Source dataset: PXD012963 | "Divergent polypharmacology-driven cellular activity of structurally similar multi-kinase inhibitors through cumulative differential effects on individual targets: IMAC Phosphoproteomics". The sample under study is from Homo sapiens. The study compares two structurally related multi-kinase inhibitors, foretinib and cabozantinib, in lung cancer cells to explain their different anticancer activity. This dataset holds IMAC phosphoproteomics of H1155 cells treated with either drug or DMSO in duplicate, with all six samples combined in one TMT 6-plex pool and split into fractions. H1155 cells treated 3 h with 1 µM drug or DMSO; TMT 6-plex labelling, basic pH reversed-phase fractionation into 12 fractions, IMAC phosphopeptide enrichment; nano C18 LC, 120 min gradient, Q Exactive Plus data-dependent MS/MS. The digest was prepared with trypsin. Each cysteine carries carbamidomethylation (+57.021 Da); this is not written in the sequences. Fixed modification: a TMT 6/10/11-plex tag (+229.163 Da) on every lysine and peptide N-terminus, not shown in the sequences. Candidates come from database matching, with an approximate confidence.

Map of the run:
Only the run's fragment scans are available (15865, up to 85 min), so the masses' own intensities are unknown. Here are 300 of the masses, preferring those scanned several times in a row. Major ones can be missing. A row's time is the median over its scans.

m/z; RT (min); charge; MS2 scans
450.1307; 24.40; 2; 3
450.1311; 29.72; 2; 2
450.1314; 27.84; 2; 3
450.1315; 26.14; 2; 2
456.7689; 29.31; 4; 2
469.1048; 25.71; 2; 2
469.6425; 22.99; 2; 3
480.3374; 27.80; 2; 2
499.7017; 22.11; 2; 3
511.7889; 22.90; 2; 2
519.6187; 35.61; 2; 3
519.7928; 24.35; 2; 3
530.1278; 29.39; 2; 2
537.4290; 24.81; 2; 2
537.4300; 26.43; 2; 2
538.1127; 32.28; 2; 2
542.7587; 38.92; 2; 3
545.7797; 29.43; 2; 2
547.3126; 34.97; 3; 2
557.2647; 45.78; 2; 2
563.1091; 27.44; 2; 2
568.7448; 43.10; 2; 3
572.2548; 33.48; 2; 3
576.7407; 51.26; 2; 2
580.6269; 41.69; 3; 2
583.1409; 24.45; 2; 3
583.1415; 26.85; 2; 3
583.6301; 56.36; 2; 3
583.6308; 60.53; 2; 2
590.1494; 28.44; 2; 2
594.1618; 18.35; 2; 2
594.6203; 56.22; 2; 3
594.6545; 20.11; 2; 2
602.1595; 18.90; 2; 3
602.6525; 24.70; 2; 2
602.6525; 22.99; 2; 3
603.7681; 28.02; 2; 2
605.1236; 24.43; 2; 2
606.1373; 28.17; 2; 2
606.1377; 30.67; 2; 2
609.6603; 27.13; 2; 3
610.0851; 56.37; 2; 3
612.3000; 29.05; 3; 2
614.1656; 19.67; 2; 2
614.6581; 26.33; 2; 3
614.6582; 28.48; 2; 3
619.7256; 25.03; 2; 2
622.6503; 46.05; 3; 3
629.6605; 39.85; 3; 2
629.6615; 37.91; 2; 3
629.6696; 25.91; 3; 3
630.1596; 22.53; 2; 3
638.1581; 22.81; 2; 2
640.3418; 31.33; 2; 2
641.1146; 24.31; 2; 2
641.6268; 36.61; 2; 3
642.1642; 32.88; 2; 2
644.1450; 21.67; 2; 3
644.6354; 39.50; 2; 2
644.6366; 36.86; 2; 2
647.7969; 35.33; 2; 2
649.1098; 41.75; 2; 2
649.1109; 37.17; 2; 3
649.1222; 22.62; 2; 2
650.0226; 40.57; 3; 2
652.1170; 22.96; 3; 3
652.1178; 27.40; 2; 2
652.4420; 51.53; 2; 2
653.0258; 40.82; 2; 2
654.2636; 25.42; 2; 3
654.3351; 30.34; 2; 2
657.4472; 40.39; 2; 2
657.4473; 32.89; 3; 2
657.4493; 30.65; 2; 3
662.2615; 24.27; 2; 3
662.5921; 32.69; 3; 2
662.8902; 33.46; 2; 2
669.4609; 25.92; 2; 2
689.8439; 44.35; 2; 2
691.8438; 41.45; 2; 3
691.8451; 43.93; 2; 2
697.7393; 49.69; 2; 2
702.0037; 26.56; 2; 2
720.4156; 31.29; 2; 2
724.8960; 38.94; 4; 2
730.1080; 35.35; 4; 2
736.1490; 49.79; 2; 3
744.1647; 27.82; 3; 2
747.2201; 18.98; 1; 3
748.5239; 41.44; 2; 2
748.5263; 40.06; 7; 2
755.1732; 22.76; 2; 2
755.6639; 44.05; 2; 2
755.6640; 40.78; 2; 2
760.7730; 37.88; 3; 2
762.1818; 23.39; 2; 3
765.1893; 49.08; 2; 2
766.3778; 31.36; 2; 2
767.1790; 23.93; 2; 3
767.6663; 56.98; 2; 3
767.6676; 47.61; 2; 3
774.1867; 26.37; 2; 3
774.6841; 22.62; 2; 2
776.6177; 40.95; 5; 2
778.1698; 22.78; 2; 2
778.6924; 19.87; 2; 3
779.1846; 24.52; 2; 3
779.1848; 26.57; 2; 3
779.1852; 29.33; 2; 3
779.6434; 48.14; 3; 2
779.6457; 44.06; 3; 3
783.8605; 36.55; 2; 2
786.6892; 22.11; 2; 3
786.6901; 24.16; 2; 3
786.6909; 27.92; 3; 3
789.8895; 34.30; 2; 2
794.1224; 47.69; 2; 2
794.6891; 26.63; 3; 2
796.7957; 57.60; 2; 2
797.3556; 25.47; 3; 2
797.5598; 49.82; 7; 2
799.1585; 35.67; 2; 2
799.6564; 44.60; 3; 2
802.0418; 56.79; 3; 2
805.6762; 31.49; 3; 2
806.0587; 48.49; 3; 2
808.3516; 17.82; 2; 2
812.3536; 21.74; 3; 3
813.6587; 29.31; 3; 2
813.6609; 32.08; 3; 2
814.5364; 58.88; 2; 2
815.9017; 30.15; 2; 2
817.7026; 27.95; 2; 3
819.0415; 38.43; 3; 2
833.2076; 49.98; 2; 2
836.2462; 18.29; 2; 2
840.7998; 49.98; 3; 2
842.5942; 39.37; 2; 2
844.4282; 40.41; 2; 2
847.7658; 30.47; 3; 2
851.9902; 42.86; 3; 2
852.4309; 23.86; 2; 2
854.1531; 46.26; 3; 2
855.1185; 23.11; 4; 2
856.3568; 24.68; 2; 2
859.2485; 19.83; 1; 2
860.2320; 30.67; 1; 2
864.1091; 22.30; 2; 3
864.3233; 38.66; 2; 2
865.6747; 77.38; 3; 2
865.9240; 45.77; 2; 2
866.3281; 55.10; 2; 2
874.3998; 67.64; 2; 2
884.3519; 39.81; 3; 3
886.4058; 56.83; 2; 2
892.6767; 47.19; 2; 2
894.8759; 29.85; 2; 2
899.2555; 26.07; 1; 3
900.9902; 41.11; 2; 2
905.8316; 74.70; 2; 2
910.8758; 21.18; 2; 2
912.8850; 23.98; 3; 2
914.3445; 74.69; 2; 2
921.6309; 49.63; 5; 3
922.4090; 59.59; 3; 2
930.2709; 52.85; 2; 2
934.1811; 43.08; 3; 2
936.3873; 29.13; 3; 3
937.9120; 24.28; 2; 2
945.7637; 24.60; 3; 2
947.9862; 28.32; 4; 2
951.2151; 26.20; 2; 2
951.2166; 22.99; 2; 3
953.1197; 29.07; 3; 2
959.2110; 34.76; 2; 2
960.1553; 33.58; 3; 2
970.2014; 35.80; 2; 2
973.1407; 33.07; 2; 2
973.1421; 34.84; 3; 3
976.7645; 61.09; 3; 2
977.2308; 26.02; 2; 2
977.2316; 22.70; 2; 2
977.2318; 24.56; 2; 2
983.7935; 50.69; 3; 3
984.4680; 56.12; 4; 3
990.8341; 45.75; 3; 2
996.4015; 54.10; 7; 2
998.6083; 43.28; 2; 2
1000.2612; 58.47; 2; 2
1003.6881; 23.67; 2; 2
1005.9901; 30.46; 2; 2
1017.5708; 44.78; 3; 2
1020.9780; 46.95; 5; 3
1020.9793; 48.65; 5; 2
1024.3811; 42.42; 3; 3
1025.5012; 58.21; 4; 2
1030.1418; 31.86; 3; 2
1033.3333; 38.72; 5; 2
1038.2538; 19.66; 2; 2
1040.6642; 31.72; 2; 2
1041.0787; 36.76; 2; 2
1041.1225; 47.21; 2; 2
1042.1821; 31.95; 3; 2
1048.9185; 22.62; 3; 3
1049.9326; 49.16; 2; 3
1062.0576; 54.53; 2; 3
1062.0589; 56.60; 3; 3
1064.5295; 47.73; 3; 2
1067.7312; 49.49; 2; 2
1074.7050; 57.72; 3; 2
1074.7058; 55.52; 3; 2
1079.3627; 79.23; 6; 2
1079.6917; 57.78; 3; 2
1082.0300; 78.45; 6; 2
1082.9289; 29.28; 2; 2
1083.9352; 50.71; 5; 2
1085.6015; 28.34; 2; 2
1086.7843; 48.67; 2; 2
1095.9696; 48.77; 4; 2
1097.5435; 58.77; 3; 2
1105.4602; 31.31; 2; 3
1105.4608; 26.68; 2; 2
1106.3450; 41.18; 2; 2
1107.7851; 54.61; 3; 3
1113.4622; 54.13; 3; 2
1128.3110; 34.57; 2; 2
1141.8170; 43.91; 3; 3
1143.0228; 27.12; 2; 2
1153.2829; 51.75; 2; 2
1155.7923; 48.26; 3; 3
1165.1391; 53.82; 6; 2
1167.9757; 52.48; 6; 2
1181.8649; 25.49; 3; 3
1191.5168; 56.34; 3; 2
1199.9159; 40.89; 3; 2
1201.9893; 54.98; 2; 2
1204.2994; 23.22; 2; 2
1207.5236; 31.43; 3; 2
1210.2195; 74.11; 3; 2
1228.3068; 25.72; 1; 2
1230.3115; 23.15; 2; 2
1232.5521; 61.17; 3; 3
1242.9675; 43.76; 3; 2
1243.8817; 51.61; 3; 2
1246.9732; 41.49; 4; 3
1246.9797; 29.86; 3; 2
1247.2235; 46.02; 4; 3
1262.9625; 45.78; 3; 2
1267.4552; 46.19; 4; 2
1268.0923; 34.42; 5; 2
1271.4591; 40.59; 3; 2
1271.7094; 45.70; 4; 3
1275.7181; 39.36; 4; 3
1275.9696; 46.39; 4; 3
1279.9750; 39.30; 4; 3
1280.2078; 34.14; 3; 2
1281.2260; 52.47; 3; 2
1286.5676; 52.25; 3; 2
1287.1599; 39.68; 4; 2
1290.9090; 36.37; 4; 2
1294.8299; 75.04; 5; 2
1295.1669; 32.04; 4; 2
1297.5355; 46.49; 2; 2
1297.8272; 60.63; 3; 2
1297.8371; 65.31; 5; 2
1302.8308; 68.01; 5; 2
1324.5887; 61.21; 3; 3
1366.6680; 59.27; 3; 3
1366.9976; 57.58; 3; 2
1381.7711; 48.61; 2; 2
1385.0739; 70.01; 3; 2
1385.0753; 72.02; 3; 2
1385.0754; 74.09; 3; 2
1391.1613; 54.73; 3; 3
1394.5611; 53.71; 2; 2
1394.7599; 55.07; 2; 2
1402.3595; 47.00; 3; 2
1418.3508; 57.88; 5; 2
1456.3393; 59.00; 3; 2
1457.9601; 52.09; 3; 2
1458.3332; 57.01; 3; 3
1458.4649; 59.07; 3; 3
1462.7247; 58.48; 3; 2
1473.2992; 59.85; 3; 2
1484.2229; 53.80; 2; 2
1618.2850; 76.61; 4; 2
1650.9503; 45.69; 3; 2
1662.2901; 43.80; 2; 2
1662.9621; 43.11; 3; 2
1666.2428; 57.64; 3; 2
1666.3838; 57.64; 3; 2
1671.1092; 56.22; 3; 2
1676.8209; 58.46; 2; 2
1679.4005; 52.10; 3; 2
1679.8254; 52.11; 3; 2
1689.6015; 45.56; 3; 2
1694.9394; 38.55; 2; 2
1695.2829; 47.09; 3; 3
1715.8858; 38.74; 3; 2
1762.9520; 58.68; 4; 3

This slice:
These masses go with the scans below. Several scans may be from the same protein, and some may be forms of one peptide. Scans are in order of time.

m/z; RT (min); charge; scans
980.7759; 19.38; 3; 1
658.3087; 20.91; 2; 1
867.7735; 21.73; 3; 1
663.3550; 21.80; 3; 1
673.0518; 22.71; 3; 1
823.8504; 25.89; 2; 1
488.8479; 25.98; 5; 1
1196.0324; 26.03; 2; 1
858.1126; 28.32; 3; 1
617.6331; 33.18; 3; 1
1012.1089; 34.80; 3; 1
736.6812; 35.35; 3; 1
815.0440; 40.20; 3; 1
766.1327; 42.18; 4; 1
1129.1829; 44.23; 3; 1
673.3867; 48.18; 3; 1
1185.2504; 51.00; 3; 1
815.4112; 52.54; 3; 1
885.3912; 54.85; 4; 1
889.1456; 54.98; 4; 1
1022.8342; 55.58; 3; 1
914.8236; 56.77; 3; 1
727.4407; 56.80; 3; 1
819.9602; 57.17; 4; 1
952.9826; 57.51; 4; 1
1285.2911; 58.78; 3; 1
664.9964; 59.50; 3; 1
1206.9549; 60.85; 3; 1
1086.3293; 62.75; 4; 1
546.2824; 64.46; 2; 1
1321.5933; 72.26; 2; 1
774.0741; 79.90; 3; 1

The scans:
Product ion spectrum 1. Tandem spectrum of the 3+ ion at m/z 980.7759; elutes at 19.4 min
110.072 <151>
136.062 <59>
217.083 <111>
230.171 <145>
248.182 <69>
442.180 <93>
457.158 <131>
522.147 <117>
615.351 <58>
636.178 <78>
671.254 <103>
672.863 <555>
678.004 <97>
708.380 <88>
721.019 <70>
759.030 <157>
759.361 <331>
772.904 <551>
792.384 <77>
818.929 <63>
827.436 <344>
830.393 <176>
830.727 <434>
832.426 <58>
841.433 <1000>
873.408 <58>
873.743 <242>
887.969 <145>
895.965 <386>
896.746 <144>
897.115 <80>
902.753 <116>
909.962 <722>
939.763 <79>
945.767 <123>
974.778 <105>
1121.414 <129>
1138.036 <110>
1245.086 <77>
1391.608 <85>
Peaks accounted for:
1121.414 y10
615.351 b6(2+)
672.863 b7(2+) +D
708.380 b8(2+) +A
772.904 b9(2+) +E
841.433 b10(2+) +H
909.962 b11(2+) +H
1138.036 b15(2+)
1245.086 b17(2+) +VD
217.083 y2-H2O
832.426 b10-H2O(2+)
974.778 parent-NH3(3+)
457.158 int. PDED
671.254 int. PDEDVD
110.072 H immonium
230.171 tag ion
Likeliest peptide: QQQEKEDAEHHPDEDVDESES as its M+1 isotope
Probability: 0.90
Also possible: n/a
Source protein: Crooked neck-like protein 1 (CRNKL1, Q9BZJ0)

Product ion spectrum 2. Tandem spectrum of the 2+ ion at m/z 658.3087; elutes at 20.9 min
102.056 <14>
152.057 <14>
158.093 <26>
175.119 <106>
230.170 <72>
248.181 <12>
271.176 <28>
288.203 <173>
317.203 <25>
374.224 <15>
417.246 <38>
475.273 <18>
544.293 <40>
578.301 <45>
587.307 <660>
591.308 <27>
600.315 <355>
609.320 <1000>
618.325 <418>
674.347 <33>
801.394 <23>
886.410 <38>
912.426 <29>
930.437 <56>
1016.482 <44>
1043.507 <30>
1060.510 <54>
Peaks accounted for:
175.119 y1 +R
288.203 y2 +L
417.246 y3 +E
674.347 y5 +QE
317.203 b1 +S
374.224 b2 +G
475.273 b3 +T
158.093 y1-NH3
271.176 y2-NH3
544.293 b4-H3PO4
801.394 b6-H3PO4
930.437 b7-H3PO4
609.320 parent-H3PO4(2+)
102.056 E immonium
230.170 tag ion
Likeliest peptide: SGTS(ph)QEELR
Probability: 0.98
Also possible: n/a
Source protein: Kinesin-like protein KIF1A (KIF1A, Q12756)

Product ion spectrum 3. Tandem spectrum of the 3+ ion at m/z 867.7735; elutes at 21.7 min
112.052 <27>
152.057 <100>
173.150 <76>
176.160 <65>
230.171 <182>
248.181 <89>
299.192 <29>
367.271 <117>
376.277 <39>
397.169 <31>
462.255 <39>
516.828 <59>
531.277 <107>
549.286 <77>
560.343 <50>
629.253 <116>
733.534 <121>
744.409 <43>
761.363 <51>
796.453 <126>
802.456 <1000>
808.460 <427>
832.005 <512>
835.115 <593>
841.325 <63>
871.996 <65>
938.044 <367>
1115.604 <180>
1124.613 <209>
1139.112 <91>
Peaks accounted for:
376.277 y1 +K
733.534 y2 +K
367.271 y2(2+)
516.828 y5(2+) +PSD
560.343 y6(2+) +S
832.005 y9(2+) +GKE
938.044 y11(2+) +PD
397.169 b1 +S(ph)
462.255 b2-H3PO4
629.253 b3-H3PO4
835.115 parent-H3PO4(3+)
230.171 tag ion
Likeliest peptide: S(ph)YS(ph)PDGKESPSDKK
Probability: 0.98
Also possible: n/a
Source protein: Matrin-3 (MATR3, P43243)

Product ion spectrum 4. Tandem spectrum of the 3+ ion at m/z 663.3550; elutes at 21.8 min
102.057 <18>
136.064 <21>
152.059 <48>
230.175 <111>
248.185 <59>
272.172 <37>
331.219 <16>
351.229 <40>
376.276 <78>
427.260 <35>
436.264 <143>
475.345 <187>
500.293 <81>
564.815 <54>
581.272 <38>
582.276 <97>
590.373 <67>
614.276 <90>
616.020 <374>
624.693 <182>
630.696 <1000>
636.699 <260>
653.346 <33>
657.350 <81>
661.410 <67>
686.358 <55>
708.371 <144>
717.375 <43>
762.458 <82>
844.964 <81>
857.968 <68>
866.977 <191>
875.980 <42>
Peaks accounted for:
376.276 y1 +K
475.345 y2 +V
590.373 y3 +D
661.410 y4 +A
762.458 y5 +T
331.219 b1 +T
351.229 b4(2+) +LTR
436.264 b6-H3PO4(2+)
500.293 b7-H3PO4(2+)
564.815 b8-H3PO4(2+)
708.371 b11-H3PO4(2+)
630.696 parent-H3PO4(3+)
657.350 parent-H2O(3+)
102.057 E immonium
Likeliest peptide: TLTRTS(ph)QETADVK
Probability: 0.75
Also possible: TLTRT(ph)SQETADVK [0.20]
Same sequence; the site is what is uncertain.
Source protein: Nuclear pore complex protein Nup93 (NUP93, Q8N1F7)

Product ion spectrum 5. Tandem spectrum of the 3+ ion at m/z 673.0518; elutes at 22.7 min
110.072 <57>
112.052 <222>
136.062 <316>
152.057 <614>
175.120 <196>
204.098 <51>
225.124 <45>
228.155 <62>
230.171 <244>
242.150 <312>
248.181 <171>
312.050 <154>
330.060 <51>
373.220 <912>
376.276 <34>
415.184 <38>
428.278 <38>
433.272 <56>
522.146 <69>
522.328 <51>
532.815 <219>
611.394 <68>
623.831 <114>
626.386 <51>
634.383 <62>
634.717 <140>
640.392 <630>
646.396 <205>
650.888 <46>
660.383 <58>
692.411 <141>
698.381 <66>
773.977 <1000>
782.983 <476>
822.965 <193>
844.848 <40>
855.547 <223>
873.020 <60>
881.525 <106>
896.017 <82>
Peaks accounted for:
175.120 y1 +R
373.220 y3 +PT
698.381 y6 +PLD
532.815 y9(2+) +PLR
660.383 b7(2+)
822.965 b10(2+) +PLD
855.547 b4-H3PO4
428.278 b4-H3PO4(2+)
611.394 b7-H3PO4(2+)
773.977 b10-H3PO4(2+)
873.020 b12-H3PO4(2+)
640.392 parent-H3PO4(3+)
692.411 int. PLRPLD
230.171 tag ion
Likeliest peptide: ANKT(ph)PLRPLDPTR
Probability: 0.90
Also possible: n/a
Source protein: Eukaryotic translation initiation factor 4 gamma 1 (EIF4G1, Q04637)

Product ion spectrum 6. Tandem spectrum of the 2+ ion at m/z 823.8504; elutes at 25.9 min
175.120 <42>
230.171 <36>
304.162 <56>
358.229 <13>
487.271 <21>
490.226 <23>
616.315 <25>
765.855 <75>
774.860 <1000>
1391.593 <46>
Peaks accounted for:
175.120 y1 +R
304.162 y2 +E
490.226 y4 +GE
358.229 b2 +GA
487.271 b3 +E
616.315 b4 +E
774.860 parent-H3PO4(2+)
230.171 tag ion
Likeliest peptide: GAEETS(ph)WSGEER
Probability: 0.40
Also possible: GAEETSWS(ph)GEER [0.30]; GAEET(ph)SWSGEER [0.25]
Same sequence; the site is what is uncertain.
Source protein: Splicing factor, arginine/serine-rich 19 (SCAF1, Q9H7N4)

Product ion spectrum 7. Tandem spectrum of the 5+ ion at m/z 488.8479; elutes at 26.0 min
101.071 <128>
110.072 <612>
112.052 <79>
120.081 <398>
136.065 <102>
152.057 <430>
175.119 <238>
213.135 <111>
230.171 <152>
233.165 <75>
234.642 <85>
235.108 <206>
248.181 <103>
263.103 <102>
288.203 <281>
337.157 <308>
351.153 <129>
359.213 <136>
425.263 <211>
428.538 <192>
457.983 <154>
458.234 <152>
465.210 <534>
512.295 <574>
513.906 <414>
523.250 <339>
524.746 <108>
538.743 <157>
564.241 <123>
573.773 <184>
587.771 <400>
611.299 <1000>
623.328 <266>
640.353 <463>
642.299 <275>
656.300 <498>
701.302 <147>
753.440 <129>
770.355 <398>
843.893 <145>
Peaks accounted for:
175.119 y1 +R
288.203 y2 +L
425.263 y3 +H
213.135 y3(2+)
512.295 y4 +S
640.353 y5 +Q
753.440 y6 +I
359.213 b1 +E
611.299 b3 +HD
523.250 b6(2+) +YRD
587.771 b7(2+) +E
656.300 b8(2+) +H
770.355 b10(2+) +LD
513.906 b10(3+)
843.893 b11(2+) +F
623.328 y5-NH3
235.108 int. DF-CO
263.103 int. DF
564.241 int. YRDE
101.071 Q immonium
110.072 H immonium
120.081 F immonium
230.171 tag ion
Likeliest peptide: EHDYRDEHLDFIQSHLR as its M+1 isotope
Probability: 0.99
Also possible: n/a
Source protein: Cytoplasmic dynein 1 light intermediate chain 2 (DYNC1LI2, O43237)

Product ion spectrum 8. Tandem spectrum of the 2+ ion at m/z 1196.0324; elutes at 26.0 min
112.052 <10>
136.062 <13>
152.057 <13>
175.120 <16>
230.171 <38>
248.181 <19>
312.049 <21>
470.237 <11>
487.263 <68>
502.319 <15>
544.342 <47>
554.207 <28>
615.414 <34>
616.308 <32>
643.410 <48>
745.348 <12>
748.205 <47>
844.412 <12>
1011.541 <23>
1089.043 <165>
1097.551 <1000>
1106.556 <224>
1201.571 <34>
Peaks accounted for:
175.120 y1 +R
487.263 y4 +PQS
616.308 y5 +E
745.348 y6 +E
844.412 y7 +V
1201.571 y10 +EEV
544.342 b3 +ASR
643.410 b4 +V
470.237 y4-NH3
615.414 a4
230.171 tag ion
Likeliest peptide: ASRVPS(ph)S(ph)DEEVVEEPQSR as its M+1 isotope
Probability: 0.85
Also possible: n/a
Source protein: 182 kDa tankyrase-1-binding protein (TNKS1BP1, Q9C0C2)

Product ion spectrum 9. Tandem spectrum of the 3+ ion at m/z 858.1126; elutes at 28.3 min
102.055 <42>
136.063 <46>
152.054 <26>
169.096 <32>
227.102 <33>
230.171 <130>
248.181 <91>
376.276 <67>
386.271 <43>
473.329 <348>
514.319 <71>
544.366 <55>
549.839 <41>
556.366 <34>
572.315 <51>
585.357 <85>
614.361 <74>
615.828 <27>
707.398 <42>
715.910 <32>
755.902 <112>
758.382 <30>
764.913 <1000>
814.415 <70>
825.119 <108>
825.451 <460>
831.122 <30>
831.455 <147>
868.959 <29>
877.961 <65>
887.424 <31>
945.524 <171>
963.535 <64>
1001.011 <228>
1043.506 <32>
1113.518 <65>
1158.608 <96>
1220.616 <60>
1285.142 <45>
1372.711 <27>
Peaks accounted for:
376.276 y1 +K
473.329 y2 +P
1043.506 y6
386.271 b1 +R
549.839 b5(2+)
614.361 b6(2+) +E
707.398 b7(2+) +W
764.913 b8(2+) +D
877.961 b10(2+) +PE
556.366 y3-H3PO4
945.524 y6-H3PO4
755.902 b8-H2O(2+)
868.959 b10-H2O(2+)
1001.011 b12-H3PO4(2+)
825.119 parent-H3PO4(3+)
227.102 int. PE
102.055 E immonium
230.171 tag ion
825.451 parent-H3PO4(3+) iso1
Likeliest peptide: RPKEEEWDPEYT(ph)PK as its M+1 isotope
Probability: 0.95
Also possible: n/a
Source protein: Bcl-2-associated transcription factor 1 (BCLAF1, Q9NYF8)

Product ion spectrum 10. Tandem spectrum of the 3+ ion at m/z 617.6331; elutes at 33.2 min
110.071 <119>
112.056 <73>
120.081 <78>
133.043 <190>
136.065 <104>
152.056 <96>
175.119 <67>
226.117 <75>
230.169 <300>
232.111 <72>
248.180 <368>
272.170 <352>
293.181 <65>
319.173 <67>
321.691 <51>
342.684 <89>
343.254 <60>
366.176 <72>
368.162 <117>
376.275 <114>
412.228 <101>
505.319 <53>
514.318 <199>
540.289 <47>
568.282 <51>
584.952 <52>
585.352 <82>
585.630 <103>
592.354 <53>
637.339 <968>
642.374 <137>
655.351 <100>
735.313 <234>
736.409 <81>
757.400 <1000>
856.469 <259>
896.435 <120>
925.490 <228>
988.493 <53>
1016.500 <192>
Peaks accounted for:
175.119 y1 +R
272.170 y2 +P
735.313 y6
368.162 y6(2+)
343.254 b1 +L
514.318 b3 +GN
585.352 b4 +A
642.374 b5 +G
757.400 b6 +D
856.469 b7 +V
1016.500 b8 +C
412.228 y4-H3PO4
540.289 y5-H3PO4
637.339 y6-H3PO4
319.173 y6-H3PO4(2+)
736.409 y7-H3PO4
896.435 y8-H3PO4
226.117 int. PQ
133.043 C(cam) immonium
230.169 tag ion
Likeliest peptide: LGNAGDVCVPQAS(ph)PR as its M+1 isotope
Probability: 0.99
Also possible: n/a
Source protein: Coiled-coil domain-containing protein 8 (CCDC8, Q9H0W5)

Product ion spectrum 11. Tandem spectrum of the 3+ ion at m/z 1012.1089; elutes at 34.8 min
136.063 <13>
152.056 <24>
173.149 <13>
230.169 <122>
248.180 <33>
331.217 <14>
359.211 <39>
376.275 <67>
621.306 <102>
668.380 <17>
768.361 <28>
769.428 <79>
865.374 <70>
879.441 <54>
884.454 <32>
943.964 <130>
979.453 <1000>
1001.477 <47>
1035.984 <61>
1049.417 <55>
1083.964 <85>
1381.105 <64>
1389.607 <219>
Peaks accounted for:
376.275 y1 +K
668.380 y3 +YE
769.428 y4 +T
884.454 y5 +D
879.441 y10(2+)
943.964 y11(2+) +E
1001.477 y12(2+) +D
359.211 b1 +E
621.306 b3 +FD
865.374 b5 +ED
1035.984 y13-H3PO4(2+)
1049.417 b7-H3PO4
768.361 b9-H3PO4(2+)
1083.964 b14-H3PO4(2+)
331.217 a1
230.169 tag ion
Likeliest peptide: EFDEDS(ph)DEKEEEEDTYEK as its M+1 isotope
Probability: 0.99
Also possible: n/a
Source protein: 17S U2 SnRNP complex component HTATSF1 (HTATSF1, O43719)

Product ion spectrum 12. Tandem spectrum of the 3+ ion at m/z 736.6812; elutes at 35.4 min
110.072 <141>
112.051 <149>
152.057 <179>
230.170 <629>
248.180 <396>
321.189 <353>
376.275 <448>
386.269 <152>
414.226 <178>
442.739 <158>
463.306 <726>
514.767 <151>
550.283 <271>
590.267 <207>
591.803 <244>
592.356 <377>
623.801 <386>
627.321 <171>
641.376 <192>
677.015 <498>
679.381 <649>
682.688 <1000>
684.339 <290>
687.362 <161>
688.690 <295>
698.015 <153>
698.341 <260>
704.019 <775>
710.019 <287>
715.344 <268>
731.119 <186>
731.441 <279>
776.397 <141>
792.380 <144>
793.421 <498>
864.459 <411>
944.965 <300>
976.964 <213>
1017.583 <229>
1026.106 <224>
Peaks accounted for:
376.275 y1 +K
463.306 y2 +S
679.381 y4 +SE
793.421 y5 +N
864.459 y6 +A
386.269 b1 +R
776.397 y5-NH3
641.376 b3-H3PO4
321.189 b3-H3PO4(2+)
414.226 b4-H3PO4(2+)
442.739 b5-H3PO4(2+)
514.767 b7-H3PO4(2+)
550.283 b8-H3PO4(2+)
590.267 b8-H2O(2+)
623.801 b9-H3PO4(2+)
704.019 parent-H3PO4(3+)
715.344 parent-CH4SO(3+)
230.170 tag ion
Likeliest peptide: RWS(ph)WGGSAM(ox)ANSESK
Probability: 0.99
Also possible: n/a
Source protein: MAP7 domain-containing protein 3 (MAP7D3, Q8IWC1)

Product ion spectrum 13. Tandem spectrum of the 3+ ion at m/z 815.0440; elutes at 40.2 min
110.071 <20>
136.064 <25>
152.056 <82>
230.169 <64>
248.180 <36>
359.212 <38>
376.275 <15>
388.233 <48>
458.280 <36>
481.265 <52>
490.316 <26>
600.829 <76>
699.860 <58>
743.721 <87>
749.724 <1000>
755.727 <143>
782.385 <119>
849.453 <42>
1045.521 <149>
Peaks accounted for:
376.275 y1 +K
490.316 y3 +GG
388.233 y5(2+) +ER
481.265 y7(2+) +GE
359.212 b1 +E
458.280 b2 +V
849.453 b5 +LYD
600.829 y10-H3PO4(2+)
782.385 parent-H3PO4(3+)
230.169 tag ion
Likeliest peptide: EVLYDS(ph)EGLS(ph)GEERGGK
Probability: 0.95
Also possible: n/a
Source protein: Splicing factor, arginine/serine-rich 19 (SCAF1, Q9H7N4)

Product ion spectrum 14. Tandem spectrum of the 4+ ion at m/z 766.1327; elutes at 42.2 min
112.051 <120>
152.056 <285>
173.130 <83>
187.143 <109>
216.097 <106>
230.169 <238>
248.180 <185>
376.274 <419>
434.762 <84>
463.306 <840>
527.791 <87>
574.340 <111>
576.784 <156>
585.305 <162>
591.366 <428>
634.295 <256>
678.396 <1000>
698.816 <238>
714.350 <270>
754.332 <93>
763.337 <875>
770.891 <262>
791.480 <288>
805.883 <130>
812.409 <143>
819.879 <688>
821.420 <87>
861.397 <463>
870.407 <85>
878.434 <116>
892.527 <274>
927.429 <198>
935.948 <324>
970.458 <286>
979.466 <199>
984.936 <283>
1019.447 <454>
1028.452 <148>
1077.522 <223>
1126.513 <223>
Peaks accounted for:
376.274 y1 +K
463.306 y2 +S
591.366 y3 +Q
678.396 y4 +S
791.480 y5 +L
892.527 y6 +T
576.784 b8(2+)
634.295 b9(2+) +D
698.816 b10(2+) +E
763.337 b11(2+) +E
819.879 b12(2+) +L
870.407 b13(2+) +T
927.429 b14(2+) +N
984.936 b15(2+) +D
1028.452 b16(2+) +S
574.340 y3-NH3
434.762 b6-H3PO4(2+)
527.791 b8-H3PO4(2+)
585.305 b9-H3PO4(2+)
714.350 b11-H3PO4(2+)
754.332 b11-H2O(2+)
770.891 b12-H3PO4(2+)
821.420 b13-H3PO4(2+)
861.397 b13-H2O(2+)
878.434 b14-H3PO4(2+)
935.948 b15-H3PO4(2+)
979.466 b16-H3PO4(2+)
1019.447 b16-H2O(2+)
1126.513 b18-H2O(2+)
216.097 int. TN
230.169 tag ion
Likeliest peptide: VLSRNS(ph)ADDEELTNDSLTLSQSK as its M+1 isotope
Probability: 0.50
Also possible: VLS(ph)RNSADDEELTNDSLTLSQSK as its M+1 isotope [0.45]
Same sequence; the site is what is uncertain.
Source protein: PHD finger protein 14 (PHF14, O94880)

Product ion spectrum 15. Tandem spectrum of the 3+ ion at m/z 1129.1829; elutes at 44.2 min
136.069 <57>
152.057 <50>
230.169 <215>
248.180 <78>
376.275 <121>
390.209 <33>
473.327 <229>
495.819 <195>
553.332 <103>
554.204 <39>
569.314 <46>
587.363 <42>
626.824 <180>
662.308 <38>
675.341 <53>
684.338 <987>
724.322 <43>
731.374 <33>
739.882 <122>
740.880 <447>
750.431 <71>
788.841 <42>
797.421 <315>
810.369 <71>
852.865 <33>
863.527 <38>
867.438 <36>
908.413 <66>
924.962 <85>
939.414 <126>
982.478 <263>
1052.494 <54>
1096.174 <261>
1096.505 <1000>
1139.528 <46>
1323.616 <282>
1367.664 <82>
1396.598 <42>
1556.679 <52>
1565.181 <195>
Peaks accounted for:
390.209 y3 +NTR
810.369 y6 +QYE
939.414 y7 +E
1052.494 y8 +I
1139.528 y9 +S
1323.616 y11 +PS
662.308 y11(2+)
569.314 b5(2+)
626.824 b6(2+) +D
1367.664 b7 +D
684.338 b7(2+)
740.880 b8(2+) +I
797.421 b9(2+) +L
675.341 b7-H2O(2+)
867.438 b11-H3PO4(2+)
924.962 b12-H3PO4(2+)
982.478 b13-H3PO4(2+)
1096.174 parent-H3PO4(3+)
230.169 tag ion
1096.505 parent-H3PO4(3+) iso1
Likeliest peptide: KEYEEDDILAS(ph)DDPSSIEQYENTR as its M+1 isotope
Probability: 0.99
Also possible: n/a
Source protein: Trimethylguanosine synthase (TGS1, Q96RS0)

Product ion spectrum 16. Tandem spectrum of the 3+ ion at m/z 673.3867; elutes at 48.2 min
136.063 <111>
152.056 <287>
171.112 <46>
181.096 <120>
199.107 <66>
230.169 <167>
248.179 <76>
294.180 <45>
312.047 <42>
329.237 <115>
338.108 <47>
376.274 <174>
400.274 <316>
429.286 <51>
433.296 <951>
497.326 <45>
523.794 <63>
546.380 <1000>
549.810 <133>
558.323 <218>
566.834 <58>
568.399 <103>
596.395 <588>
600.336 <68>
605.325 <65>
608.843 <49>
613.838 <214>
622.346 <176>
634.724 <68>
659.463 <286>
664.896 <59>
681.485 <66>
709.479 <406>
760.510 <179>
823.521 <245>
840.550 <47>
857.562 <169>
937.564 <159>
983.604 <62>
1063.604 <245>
Peaks accounted for:
376.274 y1 +K
433.296 y2 +G
546.380 y3 +L
659.463 y4 +I
760.510 y5 +T
857.562 y6 +P
429.286 y6(2+)
329.237 b1 +V
400.274 b2 +A
497.326 b3 +P
596.395 b4 +V
709.479 b5 +I
823.521 b6 +N
937.564 b7 +N
983.604 y8-H3PO4
1063.604 b9-H3PO4
568.399 a4
681.485 a5
171.112 int. LG
181.096 int. PT-H2O
199.107 int. PT
230.169 tag ion
Likeliest peptide: VAPVINNGS(ph)PTILGK
Probability: 0.99
Also possible: n/a
Source protein: Metastasis-associated protein MTA1 (MTA1, Q13330)

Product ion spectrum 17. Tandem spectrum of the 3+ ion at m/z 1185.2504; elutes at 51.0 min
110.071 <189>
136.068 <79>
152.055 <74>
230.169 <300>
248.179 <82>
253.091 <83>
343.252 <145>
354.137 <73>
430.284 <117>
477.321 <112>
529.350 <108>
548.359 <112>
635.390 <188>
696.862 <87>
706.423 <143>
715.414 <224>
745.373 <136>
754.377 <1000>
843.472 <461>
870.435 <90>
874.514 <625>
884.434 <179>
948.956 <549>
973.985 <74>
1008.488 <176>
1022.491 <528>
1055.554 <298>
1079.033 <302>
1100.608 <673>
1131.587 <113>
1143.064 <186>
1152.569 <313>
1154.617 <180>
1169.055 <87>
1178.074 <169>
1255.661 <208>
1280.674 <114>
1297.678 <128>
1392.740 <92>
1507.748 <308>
Peaks accounted for:
477.321 y2 +KT
548.359 y3 +A
635.390 y4 +S
706.423 y5 +A
874.514 y7 +PA
1100.608 y9 +PE
343.252 b1 +L
430.284 b2 +S
529.350 b3 +V
715.414 b5 +GE
843.472 b6 +Q
1055.554 b8 +PD
1154.617 b9 +V
1255.661 b10 +T
1392.740 b11 +H
696.862 b11(2+)
1507.748 b12 +D
754.377 b12(2+)
884.434 b14(2+) +PY
948.956 b15(2+) +E
1022.491 b16(2+) +F
1079.033 b17(2+) +L
1143.064 b18(2+) +Q
1297.678 y11-H3PO4
745.373 b12-H2O(2+)
253.091 int. HD
354.137 int. THD
110.071 H immonium
230.169 tag ion
Likeliest peptide: LSVGEQPDVTHDPYEFLQS(ph)PEPAASAKT as its M+2 isotope
Probability: 0.99
Also possible: n/a
Source protein: Bromodomain-containing protein 9 (BRD9, Q9H8M2)

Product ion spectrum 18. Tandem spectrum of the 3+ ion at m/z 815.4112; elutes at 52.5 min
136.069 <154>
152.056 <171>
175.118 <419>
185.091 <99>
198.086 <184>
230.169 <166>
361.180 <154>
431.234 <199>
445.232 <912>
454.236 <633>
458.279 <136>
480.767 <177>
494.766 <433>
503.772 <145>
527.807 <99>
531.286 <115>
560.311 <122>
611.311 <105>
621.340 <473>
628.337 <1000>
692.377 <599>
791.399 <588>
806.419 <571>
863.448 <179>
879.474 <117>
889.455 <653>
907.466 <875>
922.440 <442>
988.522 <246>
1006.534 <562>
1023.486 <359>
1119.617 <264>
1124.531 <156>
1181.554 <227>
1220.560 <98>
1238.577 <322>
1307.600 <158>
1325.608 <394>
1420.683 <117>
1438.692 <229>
Peaks accounted for:
175.118 y1 +R
361.180 y3 +AD
531.286 y5 +GI
628.337 y6 +P
791.399 y7 +Y
922.440 y8 +M
1023.486 y9 +T
1124.531 y10 +T
1181.554 y11 +G
1238.577 y12 +G
1325.608 y13 +S
1438.692 y14 +L
458.279 b2 +DL
621.340 b3 +Y
692.377 b4 +A
806.419 b5 +N
907.466 b6 +T
1006.534 b7 +V
1119.617 b8 +L
611.311 y6-NH3
1220.560 y12-H2O
1307.600 y13-H2O
1420.683 y14-H2O
889.455 b6-H2O
988.522 b7-H2O
879.474 a6
230.169 tag ion
Likeliest peptide: DLYANTVLSGGTTMYPGIADR
Probability: 0.99
Also possible: n/a
Source protein: Actin, cytoplasmic 1 (ACTB, P60709) (or a close relative)

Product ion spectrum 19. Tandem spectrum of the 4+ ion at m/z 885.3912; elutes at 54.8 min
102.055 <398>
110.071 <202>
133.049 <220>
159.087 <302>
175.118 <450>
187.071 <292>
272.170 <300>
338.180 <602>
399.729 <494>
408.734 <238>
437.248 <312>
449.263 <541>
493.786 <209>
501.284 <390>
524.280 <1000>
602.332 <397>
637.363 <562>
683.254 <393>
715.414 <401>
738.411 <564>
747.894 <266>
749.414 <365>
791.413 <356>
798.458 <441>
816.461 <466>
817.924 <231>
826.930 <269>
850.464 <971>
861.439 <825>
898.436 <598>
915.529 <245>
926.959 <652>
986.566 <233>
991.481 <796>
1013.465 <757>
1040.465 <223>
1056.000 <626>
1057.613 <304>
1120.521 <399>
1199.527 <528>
Peaks accounted for:
175.118 y1 +R
338.180 y2 +Y
437.248 y3 +V
524.280 y4 +S
637.363 y5 +L
738.411 y6 +T
898.436 y7 +C
1013.465 y8 +D
1199.527 y10 +GE
501.284 b3 +VGD
602.332 b4 +T
715.414 b5 +I
816.461 b6 +T
915.529 b7 +V
986.566 b8 +A
1057.613 b9 +A
747.894 b12(2+) +WNH
791.413 b13(2+) +S
826.930 b14(2+) +A
1040.465 b17(2+) +S(ph)ME
798.458 b6-H2O
817.924 b14-H2O(2+)
861.439 b15-H3PO4(2+)
926.959 b16-H3PO4(2+)
991.481 b17-H3PO4(2+)
1056.000 b18-H3PO4(2+)
1120.521 b19-H3PO4(2+)
187.071 int. EG
102.055 E immonium
110.071 H immonium
Likeliest peptide: VGDTITVAAWNHSAS(ph)MEEEGEDCTLSVYR as its M+2 isotope
Probability: 0.85
Also possible: VGDTITVAAWNHS(ph)ASMEEEGEDCTLSVYR as its M+2 isotope [0.15]
Same sequence; the site is what is uncertain.
Source protein: Leucine zipper protein 1 (LUZP1, Q86V48)

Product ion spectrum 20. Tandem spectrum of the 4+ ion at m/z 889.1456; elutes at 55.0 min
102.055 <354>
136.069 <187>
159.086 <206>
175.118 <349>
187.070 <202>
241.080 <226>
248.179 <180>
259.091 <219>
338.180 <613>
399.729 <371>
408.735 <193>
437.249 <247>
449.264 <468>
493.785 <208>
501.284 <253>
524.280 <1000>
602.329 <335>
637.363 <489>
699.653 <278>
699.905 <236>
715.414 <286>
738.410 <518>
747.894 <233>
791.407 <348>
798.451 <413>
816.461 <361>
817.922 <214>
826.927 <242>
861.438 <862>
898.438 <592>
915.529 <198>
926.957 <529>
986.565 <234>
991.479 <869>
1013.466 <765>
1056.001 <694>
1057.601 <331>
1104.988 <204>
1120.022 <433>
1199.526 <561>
Peaks accounted for:
175.118 y1 +R
338.180 y2 +Y
437.249 y3 +V
524.280 y4 +S
637.363 y5 +L
738.410 y6 +T
898.438 y7 +C
1013.466 y8 +D
1199.526 y10 +GE
501.284 b3 +VGD
602.329 b4 +T
715.414 b5 +I
816.461 b6 +T
915.529 b7 +V
986.565 b8 +A
1057.601 b9 +A
747.894 b12(2+) +WNH
791.407 b13(2+) +S
826.927 b14(2+) +A
798.451 b6-H2O
817.922 b14-H2O(2+)
861.438 b15-H3PO4(2+)
187.070 int. EG
241.080 int. EE-H2O
259.091 int. EE
102.055 E immonium
Likeliest peptide: VGDTITVAAWNHSAS(ph)M(ox)EEEGEDCTLSVYR as its M+1 isotope
Probability: 0.90
Also possible: VGDTITVAAWNHS(ph)ASM(ox)EEEGEDCTLSVYR as its M+1 isotope [0.05]
Same sequence; the site is what is uncertain.
Source protein: Leucine zipper protein 1 (LUZP1, Q86V48)

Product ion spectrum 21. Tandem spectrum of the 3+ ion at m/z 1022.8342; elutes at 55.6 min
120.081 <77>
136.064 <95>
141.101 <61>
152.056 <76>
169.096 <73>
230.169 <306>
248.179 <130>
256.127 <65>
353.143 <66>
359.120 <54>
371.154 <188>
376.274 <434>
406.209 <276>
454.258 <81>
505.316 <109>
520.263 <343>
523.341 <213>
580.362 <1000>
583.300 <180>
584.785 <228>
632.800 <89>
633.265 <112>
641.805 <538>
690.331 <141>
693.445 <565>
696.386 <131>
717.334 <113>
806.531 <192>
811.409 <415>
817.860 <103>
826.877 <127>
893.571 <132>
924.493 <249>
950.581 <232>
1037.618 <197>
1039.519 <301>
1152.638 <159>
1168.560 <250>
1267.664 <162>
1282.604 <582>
Peaks accounted for:
376.274 y1 +K
523.341 y2 +F
580.362 y3 +G
693.445 y4 +L
806.531 y5 +L
950.581 y7 +GS
1037.618 y8 +S
1152.638 y9 +D
1267.664 y10 +D
454.258 b2 +SH
583.300 b3 +E
696.386 b4 +L
811.409 b5 +D
406.209 b5(2+)
924.493 b6 +I
1039.519 b7 +D
520.263 b7(2+)
1168.560 b8 +E
584.785 b8(2+)
1282.604 b9 +N
641.805 b9(2+)
690.331 b10(2+) +P
826.877 b13(2+) +ASD
632.800 b9-H2O(2+)
717.334 b11-NH3(2+)
141.101 int. PA-CO
169.096 int. PA
256.127 int. PAS
359.120 int. DEN
371.154 int. PASD
120.081 F immonium
230.169 tag ion
Likeliest peptide: SHELDIDENPASDFDDSGSLLGFK
Probability: 0.99
Also possible: n/a
Source protein: Trimethylguanosine synthase (TGS1, Q96RS0)

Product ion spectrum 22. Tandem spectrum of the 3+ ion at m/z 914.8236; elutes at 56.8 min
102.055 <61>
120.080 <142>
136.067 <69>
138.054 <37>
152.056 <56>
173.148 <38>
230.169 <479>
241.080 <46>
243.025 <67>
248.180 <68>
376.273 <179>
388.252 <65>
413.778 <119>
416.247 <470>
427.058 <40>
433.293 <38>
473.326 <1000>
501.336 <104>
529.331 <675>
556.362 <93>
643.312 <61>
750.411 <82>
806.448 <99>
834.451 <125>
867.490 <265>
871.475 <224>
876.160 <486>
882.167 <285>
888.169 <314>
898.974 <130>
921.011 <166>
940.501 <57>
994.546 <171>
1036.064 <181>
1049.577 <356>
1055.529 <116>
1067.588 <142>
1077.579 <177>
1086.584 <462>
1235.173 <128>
Peaks accounted for:
376.273 y1 +K
473.326 y2 +P
416.247 b1 +W
529.331 b2 +I
940.501 b7
1055.529 b8 +D
750.411 b10(2+) +SK
871.475 b12(2+) +LE
921.011 b13(2+) +V
994.546 b14(2+) +F
556.362 y3-H3PO4
1036.064 b15-H2O(2+)
1086.584 b16-H3PO4(2+)
388.252 a1
501.336 a2
882.167 parent-H3PO4(3+)
102.055 E immonium
120.080 F immonium
230.169 tag ion
Likeliest peptide: WIPGAADDSKLEVFTT(ph)PK
Probability: 0.90
Also possible: WIPGAADDSKLEVFT(ph)TPK [0.05]
Same sequence; the site is what is uncertain.
Source protein: Protein ELYS (AHCTF1, Q8WYP5)

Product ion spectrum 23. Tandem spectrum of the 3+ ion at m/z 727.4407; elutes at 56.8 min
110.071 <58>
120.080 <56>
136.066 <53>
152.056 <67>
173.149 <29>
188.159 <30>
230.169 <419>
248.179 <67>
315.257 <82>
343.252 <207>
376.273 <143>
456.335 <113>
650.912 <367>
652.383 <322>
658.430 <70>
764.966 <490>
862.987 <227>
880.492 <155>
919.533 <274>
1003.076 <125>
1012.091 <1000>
Peaks accounted for:
376.273 y1 +K
652.383 y3 +FE
880.492 y5 +LD
862.987 y11(2+)
919.533 y12(2+) +L
343.252 b1 +L
456.335 b2 +L
658.430 b4 +TT
650.912 b8(2+)
764.966 b10(2+) +LD
315.257 a1
120.080 F immonium
230.169 tag ion
Likeliest peptide: LLTTIGKDLDFEK
Probability: 0.99
Also possible: n/a
Source protein: Eukaryotic translation initiation factor 4 gamma 1 (EIF4G1, Q04637) (or a close relative)

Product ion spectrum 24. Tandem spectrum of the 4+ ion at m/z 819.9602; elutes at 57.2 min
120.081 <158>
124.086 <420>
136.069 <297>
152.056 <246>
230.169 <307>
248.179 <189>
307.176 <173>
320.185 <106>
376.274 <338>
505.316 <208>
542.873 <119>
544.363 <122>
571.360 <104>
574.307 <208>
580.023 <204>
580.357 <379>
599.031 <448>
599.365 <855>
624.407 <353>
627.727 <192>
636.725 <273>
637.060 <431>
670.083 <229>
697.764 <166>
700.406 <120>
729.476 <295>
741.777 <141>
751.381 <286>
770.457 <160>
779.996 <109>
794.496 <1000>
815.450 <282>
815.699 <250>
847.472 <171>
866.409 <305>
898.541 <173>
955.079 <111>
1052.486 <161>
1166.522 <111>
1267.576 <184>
Peaks accounted for:
376.274 y1 +K
505.316 y2 +E
751.381 y4 +DM
866.409 y5 +D
1052.486 y6 +W
1166.522 y7 +N
1267.576 y8 +T
542.873 b6(2+)
624.407 b7(2+) +Y
729.476 b9(2+) +PI
815.450 parent-NH3(4+)
230.169 tag ion
815.699 parent-NH3(4+) iso1
Likeliest peptide: GILTLKYPIEH(ox)GIVTNWDDMEK as its M+1 isotope
Probability: 0.70
Also possible: n/a
Source protein: Actin, cytoplasmic 1 (ACTB, P60709) (or a close relative), if the peptide is right

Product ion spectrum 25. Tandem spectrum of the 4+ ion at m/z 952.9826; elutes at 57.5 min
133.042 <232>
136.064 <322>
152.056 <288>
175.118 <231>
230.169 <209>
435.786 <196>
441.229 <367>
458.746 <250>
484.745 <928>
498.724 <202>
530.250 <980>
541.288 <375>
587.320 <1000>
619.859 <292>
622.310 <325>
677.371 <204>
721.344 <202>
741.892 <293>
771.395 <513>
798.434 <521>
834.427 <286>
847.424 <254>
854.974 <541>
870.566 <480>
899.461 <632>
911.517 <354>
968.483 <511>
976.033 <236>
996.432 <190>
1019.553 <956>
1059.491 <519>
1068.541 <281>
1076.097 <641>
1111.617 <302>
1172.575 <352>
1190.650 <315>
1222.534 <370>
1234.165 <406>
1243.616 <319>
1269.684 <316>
Peaks accounted for:
175.118 y1 +R
870.566 y5
435.786 y5(2+)
847.424 y12(2+)
1068.541 y16(2+)
587.320 b3 +VEE
899.461 b6 +PSQ
1059.491 b7 +C
1172.575 b8 +L
1243.616 b9 +A
1019.553 y6-H2O
619.859 y9-H3PO4(2+)
677.371 y10-H3PO4(2+)
741.892 y11-H3PO4(2+)
798.434 y12-H3PO4(2+)
854.974 y13-H3PO4(2+)
911.517 y14-H3PO4(2+)
976.033 y15-H3PO4(2+)
1076.097 y17-H3PO4(2+)
1111.617 y18-H3PO4(2+)
1190.650 y20-H3PO4(2+)
1234.165 y21-H3PO4(2+)
1269.684 y22-H3PO4(2+)
133.042 C(cam) immonium
230.169 tag ion
Likeliest peptide: VEEPSQCLASGTAISELIIEDNNAS(ph)PQKLR as its M+1 isotope
Probability: 0.99
Also possible: n/a
Source protein: Telomere-associated protein RIF1 (RIF1, Q5UIP0)

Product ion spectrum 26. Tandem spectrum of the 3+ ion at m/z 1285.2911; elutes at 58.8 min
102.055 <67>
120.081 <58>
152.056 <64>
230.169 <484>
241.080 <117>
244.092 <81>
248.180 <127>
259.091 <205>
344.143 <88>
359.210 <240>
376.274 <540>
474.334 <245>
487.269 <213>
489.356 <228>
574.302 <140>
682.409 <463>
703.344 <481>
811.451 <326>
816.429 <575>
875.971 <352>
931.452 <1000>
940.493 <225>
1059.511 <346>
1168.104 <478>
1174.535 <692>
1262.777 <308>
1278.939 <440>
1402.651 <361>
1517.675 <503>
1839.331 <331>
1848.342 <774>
Peaks accounted for:
376.274 y1 +K
489.356 y2 +L
474.334 y4(2+) +TK
682.409 y8(2+)
811.451 y10(2+) +EE
875.971 y11(2+) +E
940.493 y12(2+) +E
359.210 b1 +E
487.269 b2 +Q
574.302 b3 +S
703.344 b4 +E
816.429 b5 +L
931.452 b6 +D
1059.511 b7 +Q
1174.535 b8 +D
1402.651 b10 +LD
1517.675 b11 +D
241.080 int. EE-H2O
244.092 int. DQ
259.091 int. EE
344.143 int. DLD
102.055 E immonium
230.169 tag ion
Likeliest peptide: EQSELDQDLDDVEEVEEEETGEETKLK as its M+1 isotope
Probability: 0.99
Also possible: n/a
Source protein: Nucleosome assembly protein 1-like 1 (NAP1L1, P55209)

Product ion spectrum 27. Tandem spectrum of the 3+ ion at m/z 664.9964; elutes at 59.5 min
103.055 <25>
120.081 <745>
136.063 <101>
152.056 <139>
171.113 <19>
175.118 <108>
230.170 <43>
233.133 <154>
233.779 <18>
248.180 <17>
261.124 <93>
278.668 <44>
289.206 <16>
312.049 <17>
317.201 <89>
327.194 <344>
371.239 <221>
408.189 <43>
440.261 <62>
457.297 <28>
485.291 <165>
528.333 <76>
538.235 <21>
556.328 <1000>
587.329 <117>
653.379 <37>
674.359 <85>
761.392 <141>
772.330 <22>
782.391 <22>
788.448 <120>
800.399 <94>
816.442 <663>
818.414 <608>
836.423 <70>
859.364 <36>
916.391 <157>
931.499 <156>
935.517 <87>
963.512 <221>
Peaks accounted for:
175.118 y1 +R
371.239 y3 +PV
538.235 y4 +S(ph)
772.330 y6 +SF
859.364 y7 +S
916.391 y8 +G
317.201 b1 +S
485.291 b3 +PA
556.328 b4 +A
653.379 b5 +P
816.442 b6 +Y
963.512 b7 +F
440.261 y4-H3PO4
587.329 y5-H3PO4
674.359 y6-H3PO4
761.392 y7-H3PO4
818.414 y8-H3PO4
931.499 y9-H3PO4
289.206 a1
457.297 a3
528.333 a4
788.448 a6
935.517 a7
171.113 int. LG
261.124 int. PY
408.189 int. PYF
120.081 F immonium
230.170 tag ion
Likeliest peptide: SPAAPYFLGSSFS(ph)PVR as its M+1 isotope
Probability: 0.99
Also possible: n/a
Source protein: Wee1-like protein kinase (WEE1, P30291)

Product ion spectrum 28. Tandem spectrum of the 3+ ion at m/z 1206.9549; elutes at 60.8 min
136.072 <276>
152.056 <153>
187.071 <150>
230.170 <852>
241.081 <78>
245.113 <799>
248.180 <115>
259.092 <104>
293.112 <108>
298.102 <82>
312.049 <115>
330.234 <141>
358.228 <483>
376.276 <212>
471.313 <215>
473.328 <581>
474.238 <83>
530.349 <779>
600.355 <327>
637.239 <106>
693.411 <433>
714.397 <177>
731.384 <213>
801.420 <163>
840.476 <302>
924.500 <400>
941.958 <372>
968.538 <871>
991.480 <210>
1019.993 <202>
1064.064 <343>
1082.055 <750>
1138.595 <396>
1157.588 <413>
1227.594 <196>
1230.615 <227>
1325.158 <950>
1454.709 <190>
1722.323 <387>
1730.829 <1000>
Peaks accounted for:
376.276 y1 +K
473.328 y2 +P
530.349 y3 +G
693.411 y4 +Y
840.476 y5 +F
968.538 y7 +GA
1064.064 y15(2+)
358.228 b1 +Q
471.313 b2 +L
600.355 b3 +E
714.397 b4 +N
801.420 b5 +S
1157.588 b8 +LNE
924.500 b12(2+)
1082.055 b14(2+) +WE
1138.595 b15(2+) +L
1325.158 b19(2+)
330.234 a1
187.071 int. GE
230.170 tag ion
Likeliest peptide: QLENSLNEFGEKWELNSGDGAFYGPK as its M+2 isotope
Probability: 0.99
Also possible: n/a
Source protein: Threonine--tRNA ligase 1, cytoplasmic (TARS1, P26639)

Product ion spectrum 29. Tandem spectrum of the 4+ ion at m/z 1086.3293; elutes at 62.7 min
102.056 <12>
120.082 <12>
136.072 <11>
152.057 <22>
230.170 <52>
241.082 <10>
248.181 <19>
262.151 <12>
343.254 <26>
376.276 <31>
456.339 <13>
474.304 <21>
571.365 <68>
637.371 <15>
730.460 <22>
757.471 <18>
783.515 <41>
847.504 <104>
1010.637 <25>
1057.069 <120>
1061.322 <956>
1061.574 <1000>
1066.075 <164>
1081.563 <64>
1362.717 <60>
Peaks accounted for:
262.151 y2 +SR
474.304 y4 +LV
637.371 y5 +Y
847.504 y7 +PL
343.254 b1 +L
456.339 b2 +L
571.365 b3 +D
783.515 b5 +LV
1010.637 b7 +VQ
730.460 b11(2+)
1066.075 b17-NH3(2+)
1061.322 parent-H3PO4(4+)
1081.563 parent-NH3(4+)
102.056 E immonium
120.082 F immonium
230.170 tag ion
1061.574 parent-H3PO4(4+) iso1
Likeliest peptide: LLDLVVQPVPRPSQCSEFIQQSSMKS(ph)PLYLVSR as its M+2 isotope
Probability: 0.45
Also possible: LLDLVVQPVPRPS(ph)QCSEFIQQSSMKSPLYLVSR as its M+2 isotope [0.10]; LLDLVVQPVPRPSQCS(ph)EFIQQSSMKSPLYLVSR as its M+2 isotope [0.10]; LLDLVVQPVPRPSQCSEFIQQS(ph)SMKSPLYLVSR as its M+2 isotope [0.10]
Same sequence; the site is what is uncertain.
Source protein: Protein ELYS (AHCTF1, Q8WYP5), if the peptide is right

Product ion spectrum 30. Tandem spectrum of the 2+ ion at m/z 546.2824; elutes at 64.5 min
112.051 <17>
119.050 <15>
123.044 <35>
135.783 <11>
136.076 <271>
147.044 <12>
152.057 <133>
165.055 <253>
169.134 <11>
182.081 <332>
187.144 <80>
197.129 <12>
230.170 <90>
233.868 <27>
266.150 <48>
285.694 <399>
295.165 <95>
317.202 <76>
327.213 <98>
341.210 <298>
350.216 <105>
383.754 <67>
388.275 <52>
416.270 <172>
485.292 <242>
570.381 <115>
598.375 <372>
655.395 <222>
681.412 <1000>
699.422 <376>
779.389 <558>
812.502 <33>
Peaks accounted for:
182.081 y1 +Y
295.165 y2 +I
317.202 b1 +S
416.270 b2 +V
485.292 b3-H3PO4
598.375 b4-H3PO4
699.422 b5-H3PO4
779.389 b5-H2O
812.502 b6-H3PO4
388.275 a2
136.076 Y immonium
230.170 tag ion
Likeliest peptide: SVS(ph)LTIY
Probability: 0.99
Also possible: n/a
Source protein: Wee1-like protein kinase (WEE1, P30291)

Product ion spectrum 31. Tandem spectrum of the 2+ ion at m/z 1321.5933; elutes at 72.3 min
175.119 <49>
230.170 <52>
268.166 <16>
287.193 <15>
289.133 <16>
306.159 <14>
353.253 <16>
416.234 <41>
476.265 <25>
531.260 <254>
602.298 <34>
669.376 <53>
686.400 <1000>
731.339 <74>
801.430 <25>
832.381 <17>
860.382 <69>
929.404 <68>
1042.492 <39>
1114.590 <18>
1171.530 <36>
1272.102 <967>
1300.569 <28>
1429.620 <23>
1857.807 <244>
Peaks accounted for:
175.119 y1 +R
306.159 y2 +M
476.265 y4 +GI
686.400 y6 +PL
801.430 y7 +D
1114.590 y10 +EAL
287.193 b1 +G
416.234 b2 +E
531.260 b3 +D
602.298 b4 +A
731.339 b5 +E
860.382 b6 +E
289.133 y2-NH3
669.376 y6-NH3
929.404 b7-H3PO4
1042.492 b8-H3PO4
1171.530 b9-H3PO4
1300.569 b10-H3PO4
1429.620 b11-H3PO4
1857.807 b15-H3PO4
1272.102 parent-H3PO4(2+)
268.166 int. PLG
230.170 tag ion
Likeliest peptide: GEDAEES(ph)LEEEEALDPLGIMR as its M+1 isotope
Probability: 0.99
Also possible: n/a
Source protein: HCLS1-binding protein 3 (HS1BP3, Q53T59)

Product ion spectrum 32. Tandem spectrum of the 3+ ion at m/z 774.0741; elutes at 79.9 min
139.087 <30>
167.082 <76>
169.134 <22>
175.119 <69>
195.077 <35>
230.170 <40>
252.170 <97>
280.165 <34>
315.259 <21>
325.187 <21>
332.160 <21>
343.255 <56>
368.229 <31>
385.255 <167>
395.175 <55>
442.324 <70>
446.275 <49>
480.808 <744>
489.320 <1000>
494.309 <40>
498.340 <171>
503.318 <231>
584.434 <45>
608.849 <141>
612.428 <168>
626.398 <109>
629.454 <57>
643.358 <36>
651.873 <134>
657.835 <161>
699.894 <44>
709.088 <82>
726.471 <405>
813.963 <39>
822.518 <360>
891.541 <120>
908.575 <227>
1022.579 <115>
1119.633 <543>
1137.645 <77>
Peaks accounted for:
175.119 y1 +R
385.255 y3 +PL
498.340 y4 +L
626.398 y5 +Q
822.518 y7 +PV
657.835 y11(2+)
343.255 b1 +L
442.324 b2 +V
612.428 b4 +GL
726.471 b5 +N
368.229 y3-NH3
891.541 y8-H3PO4
446.275 y8-H3PO4(2+)
1022.579 y9-H3PO4
1119.633 y10-H3PO4
608.849 y11-H3PO4(2+)
908.575 b7-H3PO4
315.259 a1
584.434 a4
325.187 int. PVQ
230.170 tag ion
Likeliest peptide: LVGLNLS(ph)PPMS(ph)PVQLPLR
Probability: 0.99
Also possible: n/a
Source protein: Spindle and centriole-associated protein 1 (SPICE1, Q8N0Z3)

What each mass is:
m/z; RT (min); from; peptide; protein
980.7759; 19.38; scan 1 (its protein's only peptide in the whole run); QQQEKEDAEHHPDEDVDESES as its M+1 isotope; CRNKL1 (rests on one peptide)
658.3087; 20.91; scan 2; SGTS(ph)QEELR; KIF1A
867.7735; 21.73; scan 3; S(ph)YS(ph)PDGKESPSDKK; MATR3
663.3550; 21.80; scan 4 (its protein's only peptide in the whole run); TLTRTS(ph)QETADVK (site uncertain); NUP93 (rests on one peptide)
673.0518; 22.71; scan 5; ANKT(ph)PLRPLDPTR; EIF4G1
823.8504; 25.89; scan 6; GAEETS(ph)WSGEER (site uncertain); SCAF1
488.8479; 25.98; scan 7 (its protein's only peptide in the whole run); EHDYRDEHLDFIQSHLR as its M+1 isotope; DYNC1LI2 (rests on one peptide)
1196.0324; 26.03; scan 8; ASRVPS(ph)S(ph)DEEVVEEPQSR as its M+1 isotope; TNKS1BP1
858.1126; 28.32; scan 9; RPKEEEWDPEYT(ph)PK as its M+1 isotope; BCLAF1
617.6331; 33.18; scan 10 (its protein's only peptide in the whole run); LGNAGDVCVPQAS(ph)PR as its M+1 isotope; CCDC8 (rests on one peptide)
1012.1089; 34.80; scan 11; EFDEDS(ph)DEKEEEEDTYEK as its M+1 isotope; HTATSF1
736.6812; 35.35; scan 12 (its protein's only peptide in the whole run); RWS(ph)WGGSAM(ox)ANSESK; MAP7D3 (rests on one peptide)
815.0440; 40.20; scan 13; EVLYDS(ph)EGLS(ph)GEERGGK; SCAF1
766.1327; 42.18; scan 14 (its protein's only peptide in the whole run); VLSRNS(ph)ADDEELTNDSLTLSQSK as its M+1 isotope (site uncertain); PHF14 (rests on one peptide)
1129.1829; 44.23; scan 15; KEYEEDDILAS(ph)DDPSSIEQYENTR as its M+1 isotope; TGS1
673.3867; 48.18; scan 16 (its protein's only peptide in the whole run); VAPVINNGS(ph)PTILGK; MTA1 (rests on one peptide)
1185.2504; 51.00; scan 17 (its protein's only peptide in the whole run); LSVGEQPDVTHDPYEFLQS(ph)PEPAASAKT as its M+2 isotope; BRD9 (rests on one peptide)
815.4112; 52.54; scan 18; DLYANTVLSGGTTMYPGIADR; ACTB (or a close relative)
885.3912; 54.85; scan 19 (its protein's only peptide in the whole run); VGDTITVAAWNHSAS(ph)MEEEGEDCTLSVYR as its M+2 isotope (site uncertain); LUZP1 (rests on one peptide)
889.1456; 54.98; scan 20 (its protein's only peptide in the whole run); VGDTITVAAWNHSAS(ph)M(ox)EEEGEDCTLSVYR as its M+1 isotope (site uncertain); LUZP1 (rests on one peptide)
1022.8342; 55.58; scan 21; SHELDIDENPASDFDDSGSLLGFK; TGS1
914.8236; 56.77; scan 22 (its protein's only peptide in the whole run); WIPGAADDSKLEVFTT(ph)PK (site uncertain); AHCTF1 (rests on one peptide)
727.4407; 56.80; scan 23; LLTTIGKDLDFEK; EIF4G1 (or a close relative)
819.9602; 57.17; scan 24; GILTLKYPIEH(ox)GIVTNWDDMEK as its M+1 isotope (uncertain); ACTB (or a close relative), if the peptide is right
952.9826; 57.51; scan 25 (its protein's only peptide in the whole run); VEEPSQCLASGTAISELIIEDNNAS(ph)PQKLR as its M+1 isotope; RIF1 (rests on one peptide)
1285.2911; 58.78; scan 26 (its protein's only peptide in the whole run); EQSELDQDLDDVEEVEEEETGEETKLK as its M+1 isotope; NAP1L1 (rests on one peptide)
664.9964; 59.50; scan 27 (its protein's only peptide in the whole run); SPAAPYFLGSSFS(ph)PVR as its M+1 isotope; WEE1 (rests on one peptide)
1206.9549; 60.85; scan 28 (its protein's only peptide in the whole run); QLENSLNEFGEKWELNSGDGAFYGPK as its M+2 isotope; TARS1 (rests on one peptide)
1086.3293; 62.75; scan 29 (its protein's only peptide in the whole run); LLDLVVQPVPRPSQCSEFIQQSSMKS(ph)PLYLVSR as its M+2 isotope (only a guess); AHCTF1, if the peptide is right (rests on one peptide)
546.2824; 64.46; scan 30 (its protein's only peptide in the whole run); SVS(ph)LTIY; WEE1 (rests on one peptide)
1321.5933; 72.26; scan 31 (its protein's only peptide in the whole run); GEDAEES(ph)LEEEEALDPLGIMR as its M+1 isotope; HS1BP3 (rests on one peptide)
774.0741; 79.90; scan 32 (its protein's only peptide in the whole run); LVGLNLS(ph)PPMS(ph)PVQLPLR; SPICE1 (rests on one peptide)

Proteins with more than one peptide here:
- Scans 5 and 23: 2 peptides of Eukaryotic translation initiation factor 4 gamma 1 (EIF4G1, Q04637). These scans cover residues 644-656 and 938-950 of its 1599 residues. 1 of the peptides could also come from a close relative.
- Scans 6 and 13: 2 peptides of Splicing factor, arginine/serine-rich 19 (SCAF1, Q9H7N4). These scans cover residues 729-745 and 958-969 of its 1312 residues.
- Scans 15 and 21: 2 peptides of Trimethylguanosine synthase (TGS1, Q96RS0). These scans cover residues 144-167 and 427-450 of its 853 residues.
- Scans 27 and 30: 2 peptides of Wee1-like protein kinase (WEE1, P30291). These scans cover residues 127-142 and 640-646 of its 646 residues.